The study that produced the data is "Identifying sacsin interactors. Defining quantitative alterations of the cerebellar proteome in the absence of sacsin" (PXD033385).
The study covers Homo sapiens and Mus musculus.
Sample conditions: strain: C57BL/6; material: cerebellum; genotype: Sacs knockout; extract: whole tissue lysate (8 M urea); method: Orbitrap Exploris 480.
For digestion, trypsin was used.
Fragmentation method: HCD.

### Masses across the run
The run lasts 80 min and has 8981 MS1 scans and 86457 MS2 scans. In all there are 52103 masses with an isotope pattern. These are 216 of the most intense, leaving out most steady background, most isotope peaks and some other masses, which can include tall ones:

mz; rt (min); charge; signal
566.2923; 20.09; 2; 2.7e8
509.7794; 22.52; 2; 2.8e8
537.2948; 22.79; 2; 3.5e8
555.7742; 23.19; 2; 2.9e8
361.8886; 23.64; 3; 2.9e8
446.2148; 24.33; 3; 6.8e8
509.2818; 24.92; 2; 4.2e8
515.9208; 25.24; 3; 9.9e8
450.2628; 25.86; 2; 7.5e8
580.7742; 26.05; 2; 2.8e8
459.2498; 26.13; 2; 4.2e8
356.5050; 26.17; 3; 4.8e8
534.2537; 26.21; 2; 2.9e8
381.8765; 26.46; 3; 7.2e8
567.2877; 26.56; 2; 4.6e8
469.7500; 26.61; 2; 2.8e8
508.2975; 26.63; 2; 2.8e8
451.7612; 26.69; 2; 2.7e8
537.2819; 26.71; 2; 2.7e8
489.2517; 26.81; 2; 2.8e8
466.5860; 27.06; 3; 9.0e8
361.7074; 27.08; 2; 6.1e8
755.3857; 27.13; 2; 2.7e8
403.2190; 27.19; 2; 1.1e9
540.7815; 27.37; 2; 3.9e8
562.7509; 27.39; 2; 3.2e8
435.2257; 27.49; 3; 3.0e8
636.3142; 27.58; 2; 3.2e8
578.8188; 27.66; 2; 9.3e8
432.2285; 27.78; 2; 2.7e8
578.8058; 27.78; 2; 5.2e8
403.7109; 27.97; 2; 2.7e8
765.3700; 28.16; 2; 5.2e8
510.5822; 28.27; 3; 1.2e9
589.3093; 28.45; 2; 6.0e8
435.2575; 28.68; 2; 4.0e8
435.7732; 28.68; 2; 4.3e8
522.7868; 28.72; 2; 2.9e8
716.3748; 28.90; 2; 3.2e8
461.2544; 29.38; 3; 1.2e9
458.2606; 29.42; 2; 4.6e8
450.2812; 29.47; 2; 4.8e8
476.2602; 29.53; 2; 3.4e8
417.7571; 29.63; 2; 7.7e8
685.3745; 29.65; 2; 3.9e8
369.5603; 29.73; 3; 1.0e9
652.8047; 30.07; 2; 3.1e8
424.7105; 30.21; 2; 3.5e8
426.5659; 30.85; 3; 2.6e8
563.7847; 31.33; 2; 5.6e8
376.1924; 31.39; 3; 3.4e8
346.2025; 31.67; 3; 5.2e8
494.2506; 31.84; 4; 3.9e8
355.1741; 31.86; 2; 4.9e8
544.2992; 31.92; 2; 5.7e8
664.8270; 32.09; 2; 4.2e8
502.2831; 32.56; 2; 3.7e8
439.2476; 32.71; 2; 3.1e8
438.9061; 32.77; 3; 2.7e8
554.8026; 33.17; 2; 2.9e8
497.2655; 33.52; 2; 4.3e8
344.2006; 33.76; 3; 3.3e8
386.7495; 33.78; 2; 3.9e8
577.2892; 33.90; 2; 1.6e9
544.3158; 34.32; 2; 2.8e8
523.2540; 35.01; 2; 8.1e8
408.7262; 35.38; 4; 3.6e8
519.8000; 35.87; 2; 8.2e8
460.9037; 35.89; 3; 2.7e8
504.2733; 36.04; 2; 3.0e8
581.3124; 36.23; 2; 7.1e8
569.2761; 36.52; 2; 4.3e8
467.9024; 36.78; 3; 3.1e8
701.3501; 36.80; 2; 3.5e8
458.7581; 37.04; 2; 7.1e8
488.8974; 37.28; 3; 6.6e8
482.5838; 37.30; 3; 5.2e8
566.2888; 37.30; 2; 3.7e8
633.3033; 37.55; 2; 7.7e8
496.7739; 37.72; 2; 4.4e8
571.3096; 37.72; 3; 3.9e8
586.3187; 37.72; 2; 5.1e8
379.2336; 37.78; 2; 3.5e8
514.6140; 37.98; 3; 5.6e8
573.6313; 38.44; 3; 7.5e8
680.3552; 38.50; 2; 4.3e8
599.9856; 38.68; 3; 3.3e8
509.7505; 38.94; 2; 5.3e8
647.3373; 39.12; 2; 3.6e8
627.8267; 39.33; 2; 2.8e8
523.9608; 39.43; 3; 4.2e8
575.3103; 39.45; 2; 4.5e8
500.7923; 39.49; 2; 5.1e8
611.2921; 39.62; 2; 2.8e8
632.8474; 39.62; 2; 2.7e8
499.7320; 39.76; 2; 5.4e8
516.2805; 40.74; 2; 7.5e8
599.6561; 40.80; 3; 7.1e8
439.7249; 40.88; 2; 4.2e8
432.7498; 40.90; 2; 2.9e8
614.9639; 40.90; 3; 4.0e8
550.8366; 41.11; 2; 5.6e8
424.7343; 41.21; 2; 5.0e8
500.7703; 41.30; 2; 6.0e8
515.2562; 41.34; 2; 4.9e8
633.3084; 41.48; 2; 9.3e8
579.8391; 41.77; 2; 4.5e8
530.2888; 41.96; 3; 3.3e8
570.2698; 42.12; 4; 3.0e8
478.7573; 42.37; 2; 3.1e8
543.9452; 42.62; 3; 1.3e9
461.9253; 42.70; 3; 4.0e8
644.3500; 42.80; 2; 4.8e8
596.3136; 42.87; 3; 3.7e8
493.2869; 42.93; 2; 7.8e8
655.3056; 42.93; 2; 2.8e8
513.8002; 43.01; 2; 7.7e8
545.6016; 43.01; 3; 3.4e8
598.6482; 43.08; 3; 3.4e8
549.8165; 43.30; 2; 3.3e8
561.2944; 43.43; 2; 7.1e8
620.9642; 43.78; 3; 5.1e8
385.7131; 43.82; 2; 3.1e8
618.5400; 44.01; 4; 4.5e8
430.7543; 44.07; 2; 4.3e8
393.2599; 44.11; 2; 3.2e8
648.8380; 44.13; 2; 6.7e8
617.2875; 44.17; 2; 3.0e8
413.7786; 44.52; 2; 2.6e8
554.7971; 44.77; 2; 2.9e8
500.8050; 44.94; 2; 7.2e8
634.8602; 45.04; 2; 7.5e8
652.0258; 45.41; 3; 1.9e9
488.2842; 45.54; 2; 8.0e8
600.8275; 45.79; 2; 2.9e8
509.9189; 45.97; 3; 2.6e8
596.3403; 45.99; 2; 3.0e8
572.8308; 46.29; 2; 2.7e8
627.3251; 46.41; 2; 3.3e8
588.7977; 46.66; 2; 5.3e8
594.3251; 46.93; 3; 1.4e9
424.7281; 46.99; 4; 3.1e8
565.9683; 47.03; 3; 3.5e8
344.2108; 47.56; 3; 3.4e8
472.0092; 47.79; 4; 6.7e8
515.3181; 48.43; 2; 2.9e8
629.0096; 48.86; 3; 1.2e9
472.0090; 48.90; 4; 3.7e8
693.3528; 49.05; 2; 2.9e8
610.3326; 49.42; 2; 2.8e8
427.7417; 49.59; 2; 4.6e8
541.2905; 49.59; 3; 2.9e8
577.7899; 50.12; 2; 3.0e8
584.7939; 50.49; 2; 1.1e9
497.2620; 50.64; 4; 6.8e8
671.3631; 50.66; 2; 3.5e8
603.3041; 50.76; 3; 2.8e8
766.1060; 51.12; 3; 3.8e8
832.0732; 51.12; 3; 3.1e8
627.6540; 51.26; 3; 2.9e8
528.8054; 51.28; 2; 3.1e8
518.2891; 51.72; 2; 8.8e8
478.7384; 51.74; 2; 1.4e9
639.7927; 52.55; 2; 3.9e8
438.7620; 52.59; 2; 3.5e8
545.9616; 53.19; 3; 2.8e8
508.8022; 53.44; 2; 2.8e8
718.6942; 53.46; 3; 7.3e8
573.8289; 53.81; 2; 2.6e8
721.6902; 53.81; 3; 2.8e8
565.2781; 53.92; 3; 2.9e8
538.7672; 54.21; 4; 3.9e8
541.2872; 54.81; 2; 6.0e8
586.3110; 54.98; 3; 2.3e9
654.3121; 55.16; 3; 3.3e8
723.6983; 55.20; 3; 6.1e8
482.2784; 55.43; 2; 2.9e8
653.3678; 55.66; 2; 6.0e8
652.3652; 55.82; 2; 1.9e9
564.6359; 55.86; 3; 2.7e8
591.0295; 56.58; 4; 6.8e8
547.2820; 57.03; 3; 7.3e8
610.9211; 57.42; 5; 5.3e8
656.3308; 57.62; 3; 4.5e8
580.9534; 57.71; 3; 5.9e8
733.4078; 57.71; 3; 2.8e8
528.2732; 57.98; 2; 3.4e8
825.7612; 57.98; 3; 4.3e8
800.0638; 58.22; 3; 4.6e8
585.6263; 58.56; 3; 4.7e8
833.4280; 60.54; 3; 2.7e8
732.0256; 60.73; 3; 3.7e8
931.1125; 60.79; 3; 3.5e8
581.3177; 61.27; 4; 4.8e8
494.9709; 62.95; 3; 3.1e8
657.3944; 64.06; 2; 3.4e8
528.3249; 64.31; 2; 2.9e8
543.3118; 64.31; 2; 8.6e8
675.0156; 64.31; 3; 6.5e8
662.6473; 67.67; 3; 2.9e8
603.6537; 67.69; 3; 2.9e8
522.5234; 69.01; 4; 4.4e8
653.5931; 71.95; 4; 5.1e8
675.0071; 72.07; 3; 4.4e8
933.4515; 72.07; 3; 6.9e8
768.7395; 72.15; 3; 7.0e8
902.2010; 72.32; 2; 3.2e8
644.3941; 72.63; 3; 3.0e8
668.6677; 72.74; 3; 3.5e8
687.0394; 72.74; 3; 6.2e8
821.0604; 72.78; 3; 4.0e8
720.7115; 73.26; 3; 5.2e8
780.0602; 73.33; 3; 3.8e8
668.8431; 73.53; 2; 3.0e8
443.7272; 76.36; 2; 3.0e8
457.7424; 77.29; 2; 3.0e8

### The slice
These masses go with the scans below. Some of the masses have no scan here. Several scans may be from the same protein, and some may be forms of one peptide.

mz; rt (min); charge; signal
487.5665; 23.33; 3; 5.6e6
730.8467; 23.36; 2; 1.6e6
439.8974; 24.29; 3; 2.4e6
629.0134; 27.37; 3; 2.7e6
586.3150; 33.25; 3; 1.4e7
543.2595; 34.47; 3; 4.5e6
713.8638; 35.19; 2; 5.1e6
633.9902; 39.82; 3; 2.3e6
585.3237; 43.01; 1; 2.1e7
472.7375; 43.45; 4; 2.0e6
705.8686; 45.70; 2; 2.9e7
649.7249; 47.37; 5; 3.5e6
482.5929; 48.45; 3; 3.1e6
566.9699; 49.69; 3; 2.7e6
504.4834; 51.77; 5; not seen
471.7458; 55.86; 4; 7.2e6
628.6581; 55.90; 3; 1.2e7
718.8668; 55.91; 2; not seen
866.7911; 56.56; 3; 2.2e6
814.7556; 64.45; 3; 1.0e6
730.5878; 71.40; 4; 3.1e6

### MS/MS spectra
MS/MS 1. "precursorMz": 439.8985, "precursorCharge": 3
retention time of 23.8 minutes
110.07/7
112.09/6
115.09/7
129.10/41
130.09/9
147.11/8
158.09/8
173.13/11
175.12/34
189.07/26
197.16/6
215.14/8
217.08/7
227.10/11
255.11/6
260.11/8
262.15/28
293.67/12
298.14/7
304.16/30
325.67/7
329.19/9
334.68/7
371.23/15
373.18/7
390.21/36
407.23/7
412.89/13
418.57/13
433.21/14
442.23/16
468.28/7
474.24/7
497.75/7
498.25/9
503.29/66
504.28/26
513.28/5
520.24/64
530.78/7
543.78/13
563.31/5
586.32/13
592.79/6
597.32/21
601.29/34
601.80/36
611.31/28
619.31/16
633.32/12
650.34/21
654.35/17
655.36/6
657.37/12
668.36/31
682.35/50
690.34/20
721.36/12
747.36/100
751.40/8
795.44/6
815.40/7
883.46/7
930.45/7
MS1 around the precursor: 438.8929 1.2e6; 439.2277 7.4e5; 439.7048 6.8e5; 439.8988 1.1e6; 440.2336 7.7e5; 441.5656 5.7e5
Best candidate: KIEPEAM(+15.99)LQSR (near certain)
From: Band 4.1-like protein 1 (Epb41l1, Q9Z2H5)
Peak labels:
imm. R-NH3: 112.09
y1-NH3: 158.09
y1: 175.12
y2: 262.15
y5-CH4SO++: 293.67
internal PEA: 298.14
y5++: 325.67
b6++: 334.68
b3: 371.23
y3-NH3: 373.18
y3: 390.21
precursor-CH4SO+++: 418.57
y8-CH4SO++: 442.23
b4: 468.28
y8++: 474.24
y4: 503.29
b5: 597.32
y6-CH4SO: 657.37
b6: 668.36
y6: 721.36
b7-CH4SO: 751.40
b7: 815.40
y8-CH4SO: 883.46
Likely interfering peptide: IDRPEAISEER, 3+, precursor 438.89. Ions: y2 304.16, y4 520.24, b5 611.31, y5 633.32, b6 682.35, y8 930.45

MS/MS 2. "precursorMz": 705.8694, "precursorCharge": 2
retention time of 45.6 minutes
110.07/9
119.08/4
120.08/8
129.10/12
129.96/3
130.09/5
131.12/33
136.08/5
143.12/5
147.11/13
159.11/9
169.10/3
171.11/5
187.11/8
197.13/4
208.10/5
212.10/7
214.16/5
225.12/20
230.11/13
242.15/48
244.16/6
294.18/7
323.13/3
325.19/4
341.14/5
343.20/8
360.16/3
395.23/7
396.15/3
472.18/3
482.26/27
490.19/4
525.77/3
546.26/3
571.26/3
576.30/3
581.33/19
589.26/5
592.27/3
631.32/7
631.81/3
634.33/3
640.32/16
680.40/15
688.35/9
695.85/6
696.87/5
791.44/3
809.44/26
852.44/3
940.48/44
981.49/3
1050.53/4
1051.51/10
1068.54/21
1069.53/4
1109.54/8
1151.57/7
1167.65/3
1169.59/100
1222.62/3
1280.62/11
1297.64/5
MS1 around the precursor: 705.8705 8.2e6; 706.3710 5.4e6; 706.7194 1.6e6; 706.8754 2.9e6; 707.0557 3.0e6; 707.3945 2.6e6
Best candidate: IQTQMEVVSTFK (near certain)
From: Calcium-transporting ATPase (Atp2b3, A2ALL9)
Peak labels:
imm. F: 120.08
y1-H2O: 129.10
y1-NH3: 130.09
y1: 147.11
internal VS-CO: 159.11
internal VS-H2O: 169.10
internal VS: 187.11
internal QT-H2O: 212.10
a2: 214.16
b2-NH3: 225.12
internal QT: 230.11
b2: 242.15
y2: 294.18
b3-H2O: 325.19
b3: 343.20
internal MEV: 360.16
y3: 395.23
y4: 482.26
internal TQME: 490.19
y9-H2O++: 525.77
y5: 581.33
y11-H2O++: 640.32
y6: 680.40
precursor-H2O++: 696.87
y7: 809.44
y8: 940.48
y9-H2O: 1050.53
y9-NH3: 1051.51
y9: 1068.54
y10-H2O: 1151.57
y10: 1169.59
y11-NH3: 1280.62
y11: 1297.64

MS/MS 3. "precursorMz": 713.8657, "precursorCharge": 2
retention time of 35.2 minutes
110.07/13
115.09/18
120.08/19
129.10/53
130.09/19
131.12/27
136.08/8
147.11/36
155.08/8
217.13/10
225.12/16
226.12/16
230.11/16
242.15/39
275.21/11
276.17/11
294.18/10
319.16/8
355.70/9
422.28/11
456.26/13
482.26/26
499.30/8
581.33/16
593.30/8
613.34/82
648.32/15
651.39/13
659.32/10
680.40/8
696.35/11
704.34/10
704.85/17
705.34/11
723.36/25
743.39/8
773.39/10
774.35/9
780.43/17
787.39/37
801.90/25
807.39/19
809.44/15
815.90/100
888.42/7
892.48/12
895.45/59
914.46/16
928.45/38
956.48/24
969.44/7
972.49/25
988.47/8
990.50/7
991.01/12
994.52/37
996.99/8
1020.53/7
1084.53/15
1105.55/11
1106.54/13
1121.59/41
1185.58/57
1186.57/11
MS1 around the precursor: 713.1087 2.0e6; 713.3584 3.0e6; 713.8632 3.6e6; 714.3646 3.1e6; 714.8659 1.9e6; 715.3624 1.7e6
Relative to scan 2, the neutral mass is about 15.99 Da heavier. Recurring here: scan 2's b2, y1, y2, y4, y5, y6 and y7. Shifted by that mass: scan 2's y8 to 956.48, y9 to 1084.53, y10 to 1185.58.
Best candidate: IQTQM(+15.99)EVVSTFK (near certain)
From: Calcium-transporting ATPase (Atp2b3, A2ALL9)
Peak labels:
imm. F: 120.08
y1-H2O: 129.10
y1-NH3: 130.09
y1: 147.11
b2-NH3: 225.12
b2: 242.15
y2-H2O: 276.17
y2: 294.18
y4: 482.26
y5: 581.33
y10++: 593.30
y11-H2O++: 648.32
y6: 680.40
precursor-H2O++: 704.85
y7: 809.44
y8-CH4SO: 892.48
y8: 956.48
y9: 1084.53
y10-CH4SO: 1121.59
y10: 1185.58

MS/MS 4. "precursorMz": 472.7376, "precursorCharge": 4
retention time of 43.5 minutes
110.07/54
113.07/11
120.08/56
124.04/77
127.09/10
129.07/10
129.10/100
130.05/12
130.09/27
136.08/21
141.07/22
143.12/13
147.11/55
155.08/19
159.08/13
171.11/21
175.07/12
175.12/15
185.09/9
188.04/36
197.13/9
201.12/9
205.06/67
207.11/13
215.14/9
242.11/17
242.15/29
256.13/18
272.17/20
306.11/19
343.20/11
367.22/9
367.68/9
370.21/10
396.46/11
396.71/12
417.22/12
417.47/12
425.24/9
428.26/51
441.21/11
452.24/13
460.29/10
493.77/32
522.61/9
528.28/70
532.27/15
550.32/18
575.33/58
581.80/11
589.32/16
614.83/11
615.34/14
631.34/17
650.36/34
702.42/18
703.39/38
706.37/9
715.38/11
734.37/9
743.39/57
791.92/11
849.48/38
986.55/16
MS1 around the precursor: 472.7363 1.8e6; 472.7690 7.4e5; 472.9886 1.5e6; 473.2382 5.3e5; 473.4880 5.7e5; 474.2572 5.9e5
Best candidate: GM(+15.99)TPGEAEIHFLENAKK (near certain)
From: Band 4.1-like protein 1 (Epb41l1, Q9Z2H5)
Peak labels:
imm. H: 110.07
imm. F: 120.08
internal PG-CO: 127.09
y1-H2O: 129.10
y1-NH3: 130.09
b2-CH4SO: 141.07
y1: 147.11
internal PG: 155.08
b2: 205.06
b3-CH4SO: 242.11
internal TPG: 256.13
b3: 306.11
y6-NH3++: 343.20
y9+++: 367.22
y14++++: 396.46
y14++++ isotope: 396.71
y7++: 425.24
y4: 460.29
y8++: 493.77
y14+++: 528.28
y9++: 550.32
y5: 589.32
y10++: 614.83
y10++ isotope: 615.34
y11++: 650.36
y6: 702.42
y12-NH3++: 706.37
y13++: 743.39
y14++: 791.92
y7: 849.48
y8: 986.55

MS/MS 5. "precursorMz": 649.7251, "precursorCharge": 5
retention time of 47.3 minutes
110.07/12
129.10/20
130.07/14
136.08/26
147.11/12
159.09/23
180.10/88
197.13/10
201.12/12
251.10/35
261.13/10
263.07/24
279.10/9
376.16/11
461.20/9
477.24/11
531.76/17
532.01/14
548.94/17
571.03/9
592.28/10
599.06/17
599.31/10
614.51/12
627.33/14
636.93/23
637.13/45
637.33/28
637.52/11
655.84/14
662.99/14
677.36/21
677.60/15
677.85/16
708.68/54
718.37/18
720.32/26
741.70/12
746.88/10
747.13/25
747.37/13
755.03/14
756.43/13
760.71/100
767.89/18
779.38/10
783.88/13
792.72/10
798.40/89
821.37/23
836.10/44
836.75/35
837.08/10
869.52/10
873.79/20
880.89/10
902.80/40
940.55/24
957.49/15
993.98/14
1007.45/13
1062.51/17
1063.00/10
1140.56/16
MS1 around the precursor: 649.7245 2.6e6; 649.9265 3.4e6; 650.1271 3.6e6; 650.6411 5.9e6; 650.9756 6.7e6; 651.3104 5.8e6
Best candidate: IM(+15.99)DYSLLLGVHNIDQQERERQAEGAQSK (very likely)
From: Phosphatidylinositol 4-phosphate 5-kinase type-1 gamma (Pip5k1c, O70161)
Peak labels:
imm. H: 110.07
y1-H2O: 129.10
imm. Y: 136.08
y1: 147.11
b2-CH4SO: 197.13
internal SL: 201.12
internal YS: 251.10
b2: 261.13
internal M(+15.99)D: 263.07
internal DY: 279.10
b3: 376.16
y14+++: 548.94
precursor-CH4SO^5: 636.93
precursor-CH4SO^5 isotope: 637.13
precursor-CH4SO^5 2nd isotope: 637.33
y17+++: 662.99
b12-H2O++: 677.85
y18+++: 708.68
y19+++: 741.70
y20+++: 760.71
y21+++: 798.40
y22+++: 836.10
y23+++: 873.79
y24+++: 902.80
y17++: 993.98
y18++: 1062.51
y20++: 1140.56

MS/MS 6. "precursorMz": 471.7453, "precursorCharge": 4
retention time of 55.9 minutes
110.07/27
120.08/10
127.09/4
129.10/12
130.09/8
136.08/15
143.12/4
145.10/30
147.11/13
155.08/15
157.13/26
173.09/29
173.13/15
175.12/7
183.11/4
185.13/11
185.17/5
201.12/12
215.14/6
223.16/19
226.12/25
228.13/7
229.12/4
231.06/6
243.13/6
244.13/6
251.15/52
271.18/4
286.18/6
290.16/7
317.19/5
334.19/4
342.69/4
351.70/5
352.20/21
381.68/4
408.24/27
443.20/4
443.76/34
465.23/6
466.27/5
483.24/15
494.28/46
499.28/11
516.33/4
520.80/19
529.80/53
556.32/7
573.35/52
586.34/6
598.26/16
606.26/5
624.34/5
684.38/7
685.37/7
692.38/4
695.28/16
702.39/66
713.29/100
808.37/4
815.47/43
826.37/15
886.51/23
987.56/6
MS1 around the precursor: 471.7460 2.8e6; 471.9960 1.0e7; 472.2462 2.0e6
Best candidate: HLTMDDLATALEGNRVK (near certain)
From: Branched-chain-amino-acid aminotransferase, cytosolic (Bcat1, P24288)
Peak labels:
imm. H: 110.07
y1-H2O: 129.10
y1-NH3: 130.09
internal AT-CO: 145.10
y1: 147.11
internal AT-H2O: 155.08
internal LA-CO: 157.13
internal AT: 173.09
internal LA: 185.13
internal DL-CO: 201.12
internal LT: 215.14
a2: 223.16
internal ATA-H2O: 226.12
internal DL: 229.12
internal DD: 231.06
internal LE: 243.13
internal ATA: 244.13
b2: 251.15
internal LAT: 286.18
b3-H2O: 334.19
y6-H2O++: 342.69
y6++: 351.70
b3: 352.20
y7++: 408.24
y8++: 443.76
b4-H2O: 465.23
b4: 483.24
y9++: 494.28
y4: 516.33
y10-H2O++: 520.80
y10++: 529.80
y5-NH3: 556.32
y5: 573.35
y11++: 586.34
b5: 598.26
y6-H2O: 684.38
b6-H2O: 695.28
y6: 702.39
b6: 713.29
b7-H2O: 808.37
y7: 815.47
b7: 826.37
y8: 886.51
y9: 987.56

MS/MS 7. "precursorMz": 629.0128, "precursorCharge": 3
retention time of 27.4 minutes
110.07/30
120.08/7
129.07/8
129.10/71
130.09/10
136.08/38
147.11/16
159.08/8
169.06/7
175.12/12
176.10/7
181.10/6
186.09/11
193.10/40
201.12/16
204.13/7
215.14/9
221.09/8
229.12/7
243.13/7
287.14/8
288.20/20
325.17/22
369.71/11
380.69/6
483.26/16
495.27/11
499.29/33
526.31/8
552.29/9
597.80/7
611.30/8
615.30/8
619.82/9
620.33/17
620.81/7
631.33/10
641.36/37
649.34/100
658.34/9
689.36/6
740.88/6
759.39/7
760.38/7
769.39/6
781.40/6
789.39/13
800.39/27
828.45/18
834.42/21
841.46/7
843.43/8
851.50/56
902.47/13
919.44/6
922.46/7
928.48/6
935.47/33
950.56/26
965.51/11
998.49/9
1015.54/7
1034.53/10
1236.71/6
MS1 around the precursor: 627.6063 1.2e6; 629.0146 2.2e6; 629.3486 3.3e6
Best candidate: KAGLAEAPLVTGQPGPGHGK (near certain)
From: Phosphatidylinositol 4-phosphate 5-kinase type-1 gamma (Pip5k1c, O70161)
Peak labels:
imm. H: 110.07
b3-H2O++: 120.08
internal AG: 129.07
y1-H2O: 129.10
y1-NH3: 130.09
y1: 147.11
internal TG: 159.08
internal GQ: 186.09
internal VT: 201.12
y2: 204.13
internal TGQ: 287.14
y7++: 325.17
b8++: 369.71
y8-NH3++: 380.69
y5: 495.27
b11++: 526.31
y6: 552.29
b7: 641.36
y7: 649.34
y8-NH3: 760.38
y9: 834.42
b18++: 841.46
b9: 851.50
y10: 935.47
b10: 950.56
y11: 1034.53
b13: 1236.71

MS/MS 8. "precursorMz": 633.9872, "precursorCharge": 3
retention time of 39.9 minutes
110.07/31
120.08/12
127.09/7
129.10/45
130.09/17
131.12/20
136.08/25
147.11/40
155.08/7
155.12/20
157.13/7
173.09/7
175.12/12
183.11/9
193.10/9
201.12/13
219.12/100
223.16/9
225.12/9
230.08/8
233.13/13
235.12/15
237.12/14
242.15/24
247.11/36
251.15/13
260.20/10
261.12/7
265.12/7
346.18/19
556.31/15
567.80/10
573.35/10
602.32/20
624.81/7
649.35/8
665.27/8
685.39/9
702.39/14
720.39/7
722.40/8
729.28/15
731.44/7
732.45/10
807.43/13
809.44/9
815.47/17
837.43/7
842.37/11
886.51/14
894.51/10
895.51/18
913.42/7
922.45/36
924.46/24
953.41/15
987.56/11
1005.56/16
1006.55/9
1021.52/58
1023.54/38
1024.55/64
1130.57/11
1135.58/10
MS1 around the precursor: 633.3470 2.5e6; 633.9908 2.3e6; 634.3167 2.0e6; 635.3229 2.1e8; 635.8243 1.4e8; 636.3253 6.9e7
Compared with scan 6, this peptide measures about 15.99 Da heavier. Recurring here: that scan's b2, y1, y5, y6, y7, y8 and y9. Shifted by that mass: that scan's b6 to 729.28, b7 to 842.37.
Best candidate: HLTM(+15.99)DDLATALEGNRVK (very likely)
From: Branched-chain-amino-acid aminotransferase, cytosolic (Bcat1, P24288)
Peak labels:
imm. H: 110.07
y1-H2O: 129.10
y1-NH3: 130.09
y1: 147.11
a2: 223.16
b2: 251.15
y5-NH3: 556.31
y5: 573.35
y6: 702.39
b6: 729.28
y7: 815.47
b7: 842.37
y8: 886.51
b8: 913.42
y9: 987.56

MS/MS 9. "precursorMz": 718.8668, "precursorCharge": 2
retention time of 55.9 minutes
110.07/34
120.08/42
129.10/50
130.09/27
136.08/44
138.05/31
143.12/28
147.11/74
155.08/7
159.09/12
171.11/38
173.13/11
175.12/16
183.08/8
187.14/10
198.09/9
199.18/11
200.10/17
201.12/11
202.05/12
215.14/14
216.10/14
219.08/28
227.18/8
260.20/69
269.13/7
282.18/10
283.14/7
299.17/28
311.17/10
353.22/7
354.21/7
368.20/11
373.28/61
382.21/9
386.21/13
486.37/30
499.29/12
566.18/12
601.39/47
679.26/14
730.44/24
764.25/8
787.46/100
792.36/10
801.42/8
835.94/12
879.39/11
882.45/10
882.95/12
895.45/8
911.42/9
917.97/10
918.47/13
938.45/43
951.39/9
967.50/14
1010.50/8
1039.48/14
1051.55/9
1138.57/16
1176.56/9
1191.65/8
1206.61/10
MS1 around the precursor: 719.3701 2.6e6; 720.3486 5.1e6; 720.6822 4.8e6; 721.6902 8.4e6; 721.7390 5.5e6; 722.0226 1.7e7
Best candidate: VAQSLC(+47.98)GEDLIIK (very likely)
From: TAR DNA-binding protein 43 (Tardbp, Q921F2)
Peak labels:
y1-H2O: 129.10
y1-NH3: 130.09
a2: 143.12
y1: 147.11
b2: 171.11
internal SL-CO: 173.13
internal QS-H2O: 198.09
internal LI-CO: 199.18
internal AQ: 200.10
internal SL: 201.12
internal QS: 216.10
internal LI: 227.18
y2: 260.20
b3: 299.17
b4-H2O: 368.20
y3: 373.28
b4: 386.21
y4: 486.37
b5: 499.29
y5: 601.39
y6: 730.44
y7: 787.46
y8: 938.45
y10: 1138.57

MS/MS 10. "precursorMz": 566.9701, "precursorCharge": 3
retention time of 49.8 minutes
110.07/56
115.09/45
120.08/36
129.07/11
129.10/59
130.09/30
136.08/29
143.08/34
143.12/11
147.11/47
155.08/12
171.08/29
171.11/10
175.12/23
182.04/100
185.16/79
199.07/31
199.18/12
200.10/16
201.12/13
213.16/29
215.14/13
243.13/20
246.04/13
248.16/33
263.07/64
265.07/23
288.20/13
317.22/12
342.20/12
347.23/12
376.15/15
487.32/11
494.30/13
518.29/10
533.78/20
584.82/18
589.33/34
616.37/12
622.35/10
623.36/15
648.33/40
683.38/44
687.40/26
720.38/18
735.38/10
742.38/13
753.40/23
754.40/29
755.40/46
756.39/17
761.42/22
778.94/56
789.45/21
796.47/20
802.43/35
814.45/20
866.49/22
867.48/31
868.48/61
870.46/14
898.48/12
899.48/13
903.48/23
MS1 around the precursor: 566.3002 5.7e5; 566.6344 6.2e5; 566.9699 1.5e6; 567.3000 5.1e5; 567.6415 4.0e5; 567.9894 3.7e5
Best candidate: GAAAM(+15.99)IPGPQTVATEIR (very likely)
From: Band 4.1-like protein 1 (Epb41l1, Q9Z2H5)
Peak labels:
b2: 129.07
y1: 175.12
b3: 200.10
y2: 288.20
y4: 518.29
y11++: 584.82
y5: 589.33
y7: 789.45
y8-H2O: 899.48

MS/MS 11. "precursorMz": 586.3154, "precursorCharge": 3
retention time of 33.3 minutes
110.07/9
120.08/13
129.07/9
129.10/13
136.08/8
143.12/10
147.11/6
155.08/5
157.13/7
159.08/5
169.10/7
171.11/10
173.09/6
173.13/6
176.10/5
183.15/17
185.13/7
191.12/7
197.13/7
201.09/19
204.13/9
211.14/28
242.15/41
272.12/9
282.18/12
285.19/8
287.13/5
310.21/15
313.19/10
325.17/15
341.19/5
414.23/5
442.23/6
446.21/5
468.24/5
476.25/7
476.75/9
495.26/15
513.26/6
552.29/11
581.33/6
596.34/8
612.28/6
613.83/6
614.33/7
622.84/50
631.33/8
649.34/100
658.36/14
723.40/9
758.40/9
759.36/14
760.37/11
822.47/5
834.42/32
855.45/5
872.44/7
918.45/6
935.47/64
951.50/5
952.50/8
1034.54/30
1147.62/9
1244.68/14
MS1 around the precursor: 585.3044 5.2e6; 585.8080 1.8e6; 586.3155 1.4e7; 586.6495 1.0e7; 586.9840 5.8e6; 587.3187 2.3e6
Relative to scan 7, this peptide measures about 128.09 Da lighter. Recurring here: that scan's y2, y5, y6, y7, y7++, y9, y10 and y11. Moved by the same mass: that scan's b7 to 513.26 (b6 here), b9 to 723.40 (b8 here), b10 to 822.47 (b9 here).
Best candidate: AGLAEAPLVTGQPGPGHGK (near certain)
From: Phosphatidylinositol 4-phosphate 5-kinase type-1 gamma (Pip5k1c, O70161)
Peak labels:
imm. H: 110.07
b2: 129.07
y1-H2O: 129.10
internal GL-CO: 143.12
y1: 147.11
internal PG: 155.08
internal LA-CO: 157.13
internal TG: 159.08
internal AP: 169.10
internal GL: 171.11
internal AE-CO: 173.09
internal PL-CO: 183.15
internal LA: 185.13
internal AE: 201.09
y2: 204.13
internal PL: 211.14
b3: 242.15
internal AEA: 272.12
internal APL: 282.18
a4: 285.19
internal TGQ: 287.13
internal PLV: 310.21
b4: 313.19
y7++: 325.17
y3: 341.19
a5: 414.23
b5: 442.23
internal PGPGH: 446.21
y10++: 468.24
y5: 495.26
b6: 513.26
y6: 552.29
internal PLVTGQ: 596.34
y13-H2O++: 613.83
y13-H2O++ isotope: 614.33
y13++: 622.84
y7: 649.34
y14++: 658.36
b8: 723.40
y16++: 758.40
y8-NH3: 760.37
b9: 822.47
y9: 834.42
y10-NH3: 918.45
y10: 935.47
y11: 1034.54
y12: 1147.62
y13: 1244.68

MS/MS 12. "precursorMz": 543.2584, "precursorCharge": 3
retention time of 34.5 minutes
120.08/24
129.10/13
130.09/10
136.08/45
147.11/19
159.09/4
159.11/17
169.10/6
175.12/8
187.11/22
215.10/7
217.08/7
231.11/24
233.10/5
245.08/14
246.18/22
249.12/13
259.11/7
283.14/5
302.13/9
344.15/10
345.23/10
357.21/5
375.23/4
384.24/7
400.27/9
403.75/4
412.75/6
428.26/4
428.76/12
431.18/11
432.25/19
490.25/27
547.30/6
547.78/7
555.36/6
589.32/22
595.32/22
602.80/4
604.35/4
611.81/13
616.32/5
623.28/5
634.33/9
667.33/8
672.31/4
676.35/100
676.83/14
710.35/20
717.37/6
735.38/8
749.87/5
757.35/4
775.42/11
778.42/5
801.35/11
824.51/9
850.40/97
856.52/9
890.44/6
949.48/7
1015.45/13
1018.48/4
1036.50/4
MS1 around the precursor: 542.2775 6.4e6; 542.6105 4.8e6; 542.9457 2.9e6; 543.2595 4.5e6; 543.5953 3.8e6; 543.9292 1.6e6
Best candidate: EFEQREVDYSGLR (very likely)
From: Protein CDV3 (Cdv3, Q4VAA2)
Peak labels:
imm. F: 120.08
imm. Y: 136.08
y1: 175.12
a2: 249.12
b2-H2O: 259.11
internal EVD: 344.15
y3: 345.23
y4: 432.25
y9++: 547.78
y5: 595.32
y10-H2O++: 602.80
y10++: 611.81
y11-H2O++: 667.33
b5-H2O: 672.31
y11++: 676.35
y6: 710.35
y12++: 749.87
b6-H2O: 801.35
b8-H2O: 1015.45
Likely interfering peptide: GGIRYSTDVSVDEVK, 3+, precursor 542.28. Ions: y1 147.11, y2 246.18, y3 375.23, b4 384.24, y4 490.25, b5 547.30, y5 589.32, b6 634.33, y7 775.42, b8 850.40, y8 890.44, b9 949.48, b10 1036.50

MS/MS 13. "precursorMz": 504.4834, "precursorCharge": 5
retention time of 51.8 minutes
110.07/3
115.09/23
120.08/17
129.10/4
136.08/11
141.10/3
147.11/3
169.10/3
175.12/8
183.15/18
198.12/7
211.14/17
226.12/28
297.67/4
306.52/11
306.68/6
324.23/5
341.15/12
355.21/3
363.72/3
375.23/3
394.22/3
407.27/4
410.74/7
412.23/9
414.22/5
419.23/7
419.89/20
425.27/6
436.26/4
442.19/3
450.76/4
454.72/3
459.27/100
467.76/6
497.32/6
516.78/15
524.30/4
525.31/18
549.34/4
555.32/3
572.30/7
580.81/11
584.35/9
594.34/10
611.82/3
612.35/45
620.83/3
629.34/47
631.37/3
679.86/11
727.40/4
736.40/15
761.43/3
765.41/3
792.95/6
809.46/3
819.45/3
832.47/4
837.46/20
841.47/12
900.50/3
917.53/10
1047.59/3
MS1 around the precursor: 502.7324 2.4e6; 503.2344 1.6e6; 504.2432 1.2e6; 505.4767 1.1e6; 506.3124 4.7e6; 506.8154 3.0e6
Best candidate: RPGTLSPQPLLTPQDPAALSFRR (near certain)
From: Purkinje cell protein 2 (Pcp2, P12660)
Peak labels:
imm. F: 120.08
internal PA-CO: 141.10
internal PA: 169.10
y1: 175.12
internal PL-CO: 183.15
internal PQ-CO: 198.12
internal PL: 211.14
internal PQ: 226.12
b6-H2O++: 297.67
y8+++: 306.52
b6++: 306.68
internal PLL: 324.23
internal PQD: 341.15
b7++: 355.21
y6++: 375.23
b4-H2O: 394.22
y7++: 410.74
b4: 412.23
b8++: 419.23
y11+++: 419.89
internal PLLT: 425.27
internal PQPL: 436.26
internal TPQD: 442.19
y8-NH3++: 450.76
y8++: 459.27
b9++: 467.76
a5: 497.32
y9++: 516.78
b10++: 524.30
b5: 525.31
internal PQPLL: 549.34
y10-NH3++: 572.30
y10++: 580.81
a6: 584.35
b6-H2O: 594.34
b6: 612.35
y11-NH3++: 620.83
y11++: 629.34
b12++: 631.37
y12++: 679.86
y13-H2O++: 727.40
y13++: 736.40
y14++: 792.95
a8: 809.46
b8-H2O: 819.45
y15-H2O++: 832.47
b8: 837.46
y15++: 841.47
y8-NH3: 900.50
y8: 917.53
b10: 1047.59

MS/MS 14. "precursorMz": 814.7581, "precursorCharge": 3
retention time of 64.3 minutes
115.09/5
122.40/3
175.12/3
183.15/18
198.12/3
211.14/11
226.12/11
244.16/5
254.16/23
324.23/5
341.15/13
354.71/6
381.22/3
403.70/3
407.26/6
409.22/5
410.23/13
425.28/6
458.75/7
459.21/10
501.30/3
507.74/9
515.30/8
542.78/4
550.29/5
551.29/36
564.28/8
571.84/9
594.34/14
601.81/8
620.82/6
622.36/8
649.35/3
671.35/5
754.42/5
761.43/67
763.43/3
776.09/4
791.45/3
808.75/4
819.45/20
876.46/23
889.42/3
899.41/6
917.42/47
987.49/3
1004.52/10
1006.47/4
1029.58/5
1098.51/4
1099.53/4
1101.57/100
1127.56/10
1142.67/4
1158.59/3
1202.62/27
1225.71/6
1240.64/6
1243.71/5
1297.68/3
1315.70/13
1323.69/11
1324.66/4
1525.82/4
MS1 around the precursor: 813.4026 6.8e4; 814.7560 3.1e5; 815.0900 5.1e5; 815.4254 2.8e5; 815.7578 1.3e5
Best candidate: RPGTLS(+79.97)PQPLLTPQDPAALSFR (very likely) or RPGT(+79.97)LSPQPLLTPQDPAALSFR (long shot)
Same sequence; the site is what is uncertain.
From: Purkinje cell protein 2 (Pcp2, P12660)
Peak labels for the first candidate:
y1: 175.12
internal PL-CO: 183.15
internal PQ-CO: 198.12
internal PL: 211.14
internal PQ: 226.12
b2: 254.16
internal PLL: 324.23
internal PQD: 341.15
y7++: 381.22
y3: 409.22
b8-H3PO4++: 410.23
internal PLLT: 425.28
b9-H3PO4++: 458.75
b8++: 459.21
b9++: 507.74
b10-H3PO4++: 515.30
y10-NH3++: 542.78
y10++: 551.29
b10++: 564.28
b11-H3PO4++: 571.84
b6-H3PO4: 594.34
y11++: 601.81
b11++: 620.82
b12-H3PO4++: 622.36
y12-H2O++: 649.35
b12++: 671.35
y14-H2O++: 754.42
y7: 761.43
y14++: 763.43
precursor-H2O+++: 808.75
b8-H3PO4: 819.45
y8: 876.46
a8: 889.42
b8-H2O: 899.41
b8: 917.42
y9-NH3: 987.49
y9: 1004.52
b10-H3PO4: 1029.58
y10: 1101.57
b10: 1127.56
b11-H3PO4: 1142.67
y11: 1202.62
b11: 1240.64
b12-H3PO4: 1243.71
y12-H2O: 1297.68
y12: 1315.70
b12-H2O: 1323.69
b12-NH3: 1324.66

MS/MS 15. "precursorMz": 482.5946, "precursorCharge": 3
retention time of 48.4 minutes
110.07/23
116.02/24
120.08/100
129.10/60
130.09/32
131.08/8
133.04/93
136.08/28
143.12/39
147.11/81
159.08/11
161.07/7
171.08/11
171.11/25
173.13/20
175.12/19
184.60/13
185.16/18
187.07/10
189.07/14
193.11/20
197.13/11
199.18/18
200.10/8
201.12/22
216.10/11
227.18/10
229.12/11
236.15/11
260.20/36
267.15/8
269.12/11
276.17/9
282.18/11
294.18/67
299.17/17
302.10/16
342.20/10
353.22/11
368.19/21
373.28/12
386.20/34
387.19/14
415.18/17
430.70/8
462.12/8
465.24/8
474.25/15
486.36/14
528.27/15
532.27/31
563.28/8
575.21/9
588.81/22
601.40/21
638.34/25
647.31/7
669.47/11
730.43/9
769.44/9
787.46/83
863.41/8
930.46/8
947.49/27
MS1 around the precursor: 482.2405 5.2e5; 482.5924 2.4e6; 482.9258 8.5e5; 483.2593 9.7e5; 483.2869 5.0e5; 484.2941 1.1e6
Against scan 9, the neutral mass is about 9.04 Da heavier. Shared peaks include scan 9's b4, y1, y2, y3, y4, y5, y6 and y7. Shifted by that mass: that scan's y8 to 947.49.
Best candidate: VAQSLC(+57.02)GEDLIIK (near certain)
From: TAR DNA-binding protein 43 (Tardbp, Q921F2)
Peak labels:
y1-H2O: 129.10
y1-NH3: 130.09
imm. C(cam): 133.04
a2: 143.12
y1: 147.11
b2: 171.11
y2: 260.20
b3: 299.17
internal GED: 302.10
internal DLI: 342.20
b4-H2O: 368.19
y3: 373.28
b4: 386.20
internal GEDL: 415.18
y8-H2O++: 465.24
y8++: 474.25
y4: 486.36
y5: 601.40
y6: 730.43
y7-H2O: 769.44
y7: 787.46
y8-NH3: 930.46
y8: 947.49

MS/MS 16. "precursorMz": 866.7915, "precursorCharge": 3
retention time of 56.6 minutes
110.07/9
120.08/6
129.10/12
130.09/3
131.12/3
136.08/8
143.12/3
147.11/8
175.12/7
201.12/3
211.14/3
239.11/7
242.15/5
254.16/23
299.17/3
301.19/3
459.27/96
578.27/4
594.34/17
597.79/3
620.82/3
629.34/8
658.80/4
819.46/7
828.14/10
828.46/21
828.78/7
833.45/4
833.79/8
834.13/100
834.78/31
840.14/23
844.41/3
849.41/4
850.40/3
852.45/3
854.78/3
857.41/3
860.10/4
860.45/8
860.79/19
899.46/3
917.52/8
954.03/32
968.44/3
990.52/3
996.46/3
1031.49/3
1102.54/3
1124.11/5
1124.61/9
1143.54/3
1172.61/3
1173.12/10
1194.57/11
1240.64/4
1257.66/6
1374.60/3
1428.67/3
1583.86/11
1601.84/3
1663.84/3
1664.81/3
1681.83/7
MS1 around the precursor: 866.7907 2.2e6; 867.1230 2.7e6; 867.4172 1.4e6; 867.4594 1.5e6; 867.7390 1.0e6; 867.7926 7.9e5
Against scan 13, the neutral mass is about 79.97 Da heavier. Recurring here: that scan's y1, y8, y8++ and y11++.
Best candidate: RPGTLS(+79.97)PQPLLTPQDPAALSFRR (likely) or RPGT(+79.97)LSPQPLLTPQDPAALSFRR (long shot)
Same sequence; the site is what is uncertain.
From: Purkinje cell protein 2 (Pcp2, P12660)
Peak labels for the first candidate:
imm. F: 120.08
y1: 175.12
internal LS: 201.12
internal PL: 211.14
b2: 254.16
y8++: 459.27
b6-H3PO4: 594.34
b11++: 620.82
y11++: 629.34
b8-H3PO4: 819.46
precursor-H3PO4+++: 834.13
precursor-H2O+++: 860.79
y8: 917.52
y17++: 954.03
b9-H2O: 996.46
y21-H3PO4++: 1124.11
y21-H3PO4++ isotope: 1124.61
y21++: 1173.12
b11: 1240.64
y11: 1257.66
b15-H3PO4: 1583.86
b15-H2O: 1663.84
b15-NH3: 1664.81
b15: 1681.83

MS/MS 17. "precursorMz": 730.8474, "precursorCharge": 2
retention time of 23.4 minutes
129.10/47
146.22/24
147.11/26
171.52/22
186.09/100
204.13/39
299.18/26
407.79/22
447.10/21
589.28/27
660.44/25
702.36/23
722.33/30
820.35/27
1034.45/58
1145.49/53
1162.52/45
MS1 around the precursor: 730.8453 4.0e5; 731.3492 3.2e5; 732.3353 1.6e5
Best candidate: ANIQDVEKDEDGK (near certain)
From: High mobility group nucleosome-binding domain-containing protein 5 (Hmgn5, Q9JL35)
Peak labels:
y1-H2O: 129.10
y1: 147.11
b2: 186.09
y2: 204.13
b3: 299.18
precursor-NH3++: 722.33
y7: 820.35
y9: 1034.45
y10-NH3: 1145.49
y10: 1162.52

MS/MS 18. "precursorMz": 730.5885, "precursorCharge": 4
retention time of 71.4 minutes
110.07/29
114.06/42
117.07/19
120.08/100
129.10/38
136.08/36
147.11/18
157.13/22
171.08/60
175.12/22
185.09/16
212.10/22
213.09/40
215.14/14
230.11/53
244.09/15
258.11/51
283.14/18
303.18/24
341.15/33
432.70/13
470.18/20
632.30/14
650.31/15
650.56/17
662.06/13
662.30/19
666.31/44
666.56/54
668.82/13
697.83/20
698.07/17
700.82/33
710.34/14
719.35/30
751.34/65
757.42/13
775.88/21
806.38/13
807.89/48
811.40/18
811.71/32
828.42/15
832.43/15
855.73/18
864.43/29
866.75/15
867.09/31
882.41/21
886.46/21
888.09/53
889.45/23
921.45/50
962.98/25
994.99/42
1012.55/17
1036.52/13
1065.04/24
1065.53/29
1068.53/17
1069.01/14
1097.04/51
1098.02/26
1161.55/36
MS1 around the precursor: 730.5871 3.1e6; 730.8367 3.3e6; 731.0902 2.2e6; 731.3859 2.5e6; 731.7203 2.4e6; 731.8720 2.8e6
Best candidate: (+42.01)-AGSPDQEGFFNLLTHVQGDRM(+15.99)EEQR (near certain)
From: Purkinje cell protein 2 (Pcp2, P12660)
Peak labels:
imm. H: 110.07
b1: 114.06
imm. F: 120.08
b2: 171.08
y1: 175.12
internal SP: 185.09
internal PD: 213.09
internal LT: 215.14
a3: 230.11
internal DQ: 244.09
b3: 258.11
y2: 303.18
internal PDQ: 341.15
y6++: 432.70
b5: 470.18
y10++: 632.30
y22++++: 666.31
y22++++ isotope: 666.56
y11-CH4SO++: 668.82
y11++: 700.82
y12-CH4SO++: 719.35
y12++: 751.34
y13++: 807.89
y21+++: 855.73
y14++: 864.43
y22+++: 888.09
y15-CH4SO++: 889.45
y15++: 921.45
y16-CH4SO++: 962.98
y16++: 994.99
y17-CH4SO++: 1036.52
y17++: 1068.53
y18++: 1097.04
b20-NH3++: 1098.02
y19++: 1161.55

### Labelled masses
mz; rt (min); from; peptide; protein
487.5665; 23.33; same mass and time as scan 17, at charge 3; ANIQDVEKDEDGK; Hmgn5
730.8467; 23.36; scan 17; ANIQDVEKDEDGK; Hmgn5
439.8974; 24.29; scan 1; KIEPEAM(+15.99)LQSR; Epb41l1
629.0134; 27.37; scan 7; KAGLAEAPLVTGQPGPGHGK; Pip5k1c
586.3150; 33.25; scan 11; AGLAEAPLVTGQPGPGHGK; Pip5k1c
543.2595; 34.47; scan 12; EFEQREVDYSGLR; Cdv3
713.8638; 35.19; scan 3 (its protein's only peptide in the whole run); IQTQM(+15.99)EVVSTFK; Atp2b3 (rests on one peptide)
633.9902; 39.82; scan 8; HLTM(+15.99)DDLATALEGNRVK; Bcat1
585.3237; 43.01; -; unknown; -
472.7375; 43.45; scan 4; GM(+15.99)TPGEAEIHFLENAKK; Epb41l1
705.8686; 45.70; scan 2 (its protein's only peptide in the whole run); IQTQMEVVSTFK; Atp2b3 (rests on one peptide)
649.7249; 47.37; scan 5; IM(+15.99)DYSLLLGVHNIDQQERERQAEGAQSK; Pip5k1c
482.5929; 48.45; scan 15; VAQSLC(+57.02)GEDLIIK; Tardbp
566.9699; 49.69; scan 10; GAAAM(+15.99)IPGPQTVATEIR; Epb41l1
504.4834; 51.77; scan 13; RPGTLSPQPLLTPQDPAALSFRR; Pcp2
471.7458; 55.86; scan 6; HLTMDDLATALEGNRVK; Bcat1
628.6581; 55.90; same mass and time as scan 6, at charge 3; HLTMDDLATALEGNRVK; Bcat1
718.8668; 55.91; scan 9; VAQSLC(+47.98)GEDLIIK; Tardbp
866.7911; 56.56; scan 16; RPGTLS(+79.97)PQPLLTPQDPAALSFRR (site uncertain); Pcp2
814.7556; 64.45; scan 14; RPGTLS(+79.97)PQPLLTPQDPAALSFR (site uncertain); Pcp2
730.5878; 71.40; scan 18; (+42.01)-AGSPDQEGFFNLLTHVQGDRM(+15.99)EEQR; Pcp2

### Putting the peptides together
- Scans 1, 4 and 10: 3 peptides of Band 4.1-like protein 1 (Epb41l1, Q9Z2H5). These scans cover residues 263-279, 709-719 and 763-779 of its 879 residues.
- Scans 5, 7 and 11: 3 peptides of Phosphatidylinositol 4-phosphate 5-kinase type-1 gamma (Pip5k1c, O70161). These scans cover residues 37-56 and 314-341 of its 661 residues.
- Scans 13, 14, 16 and 18: 3 peptides of Purkinje cell protein 2 (Pcp2, P12660). These scans cover residues 2-26 and 87-109 of its 120 residues.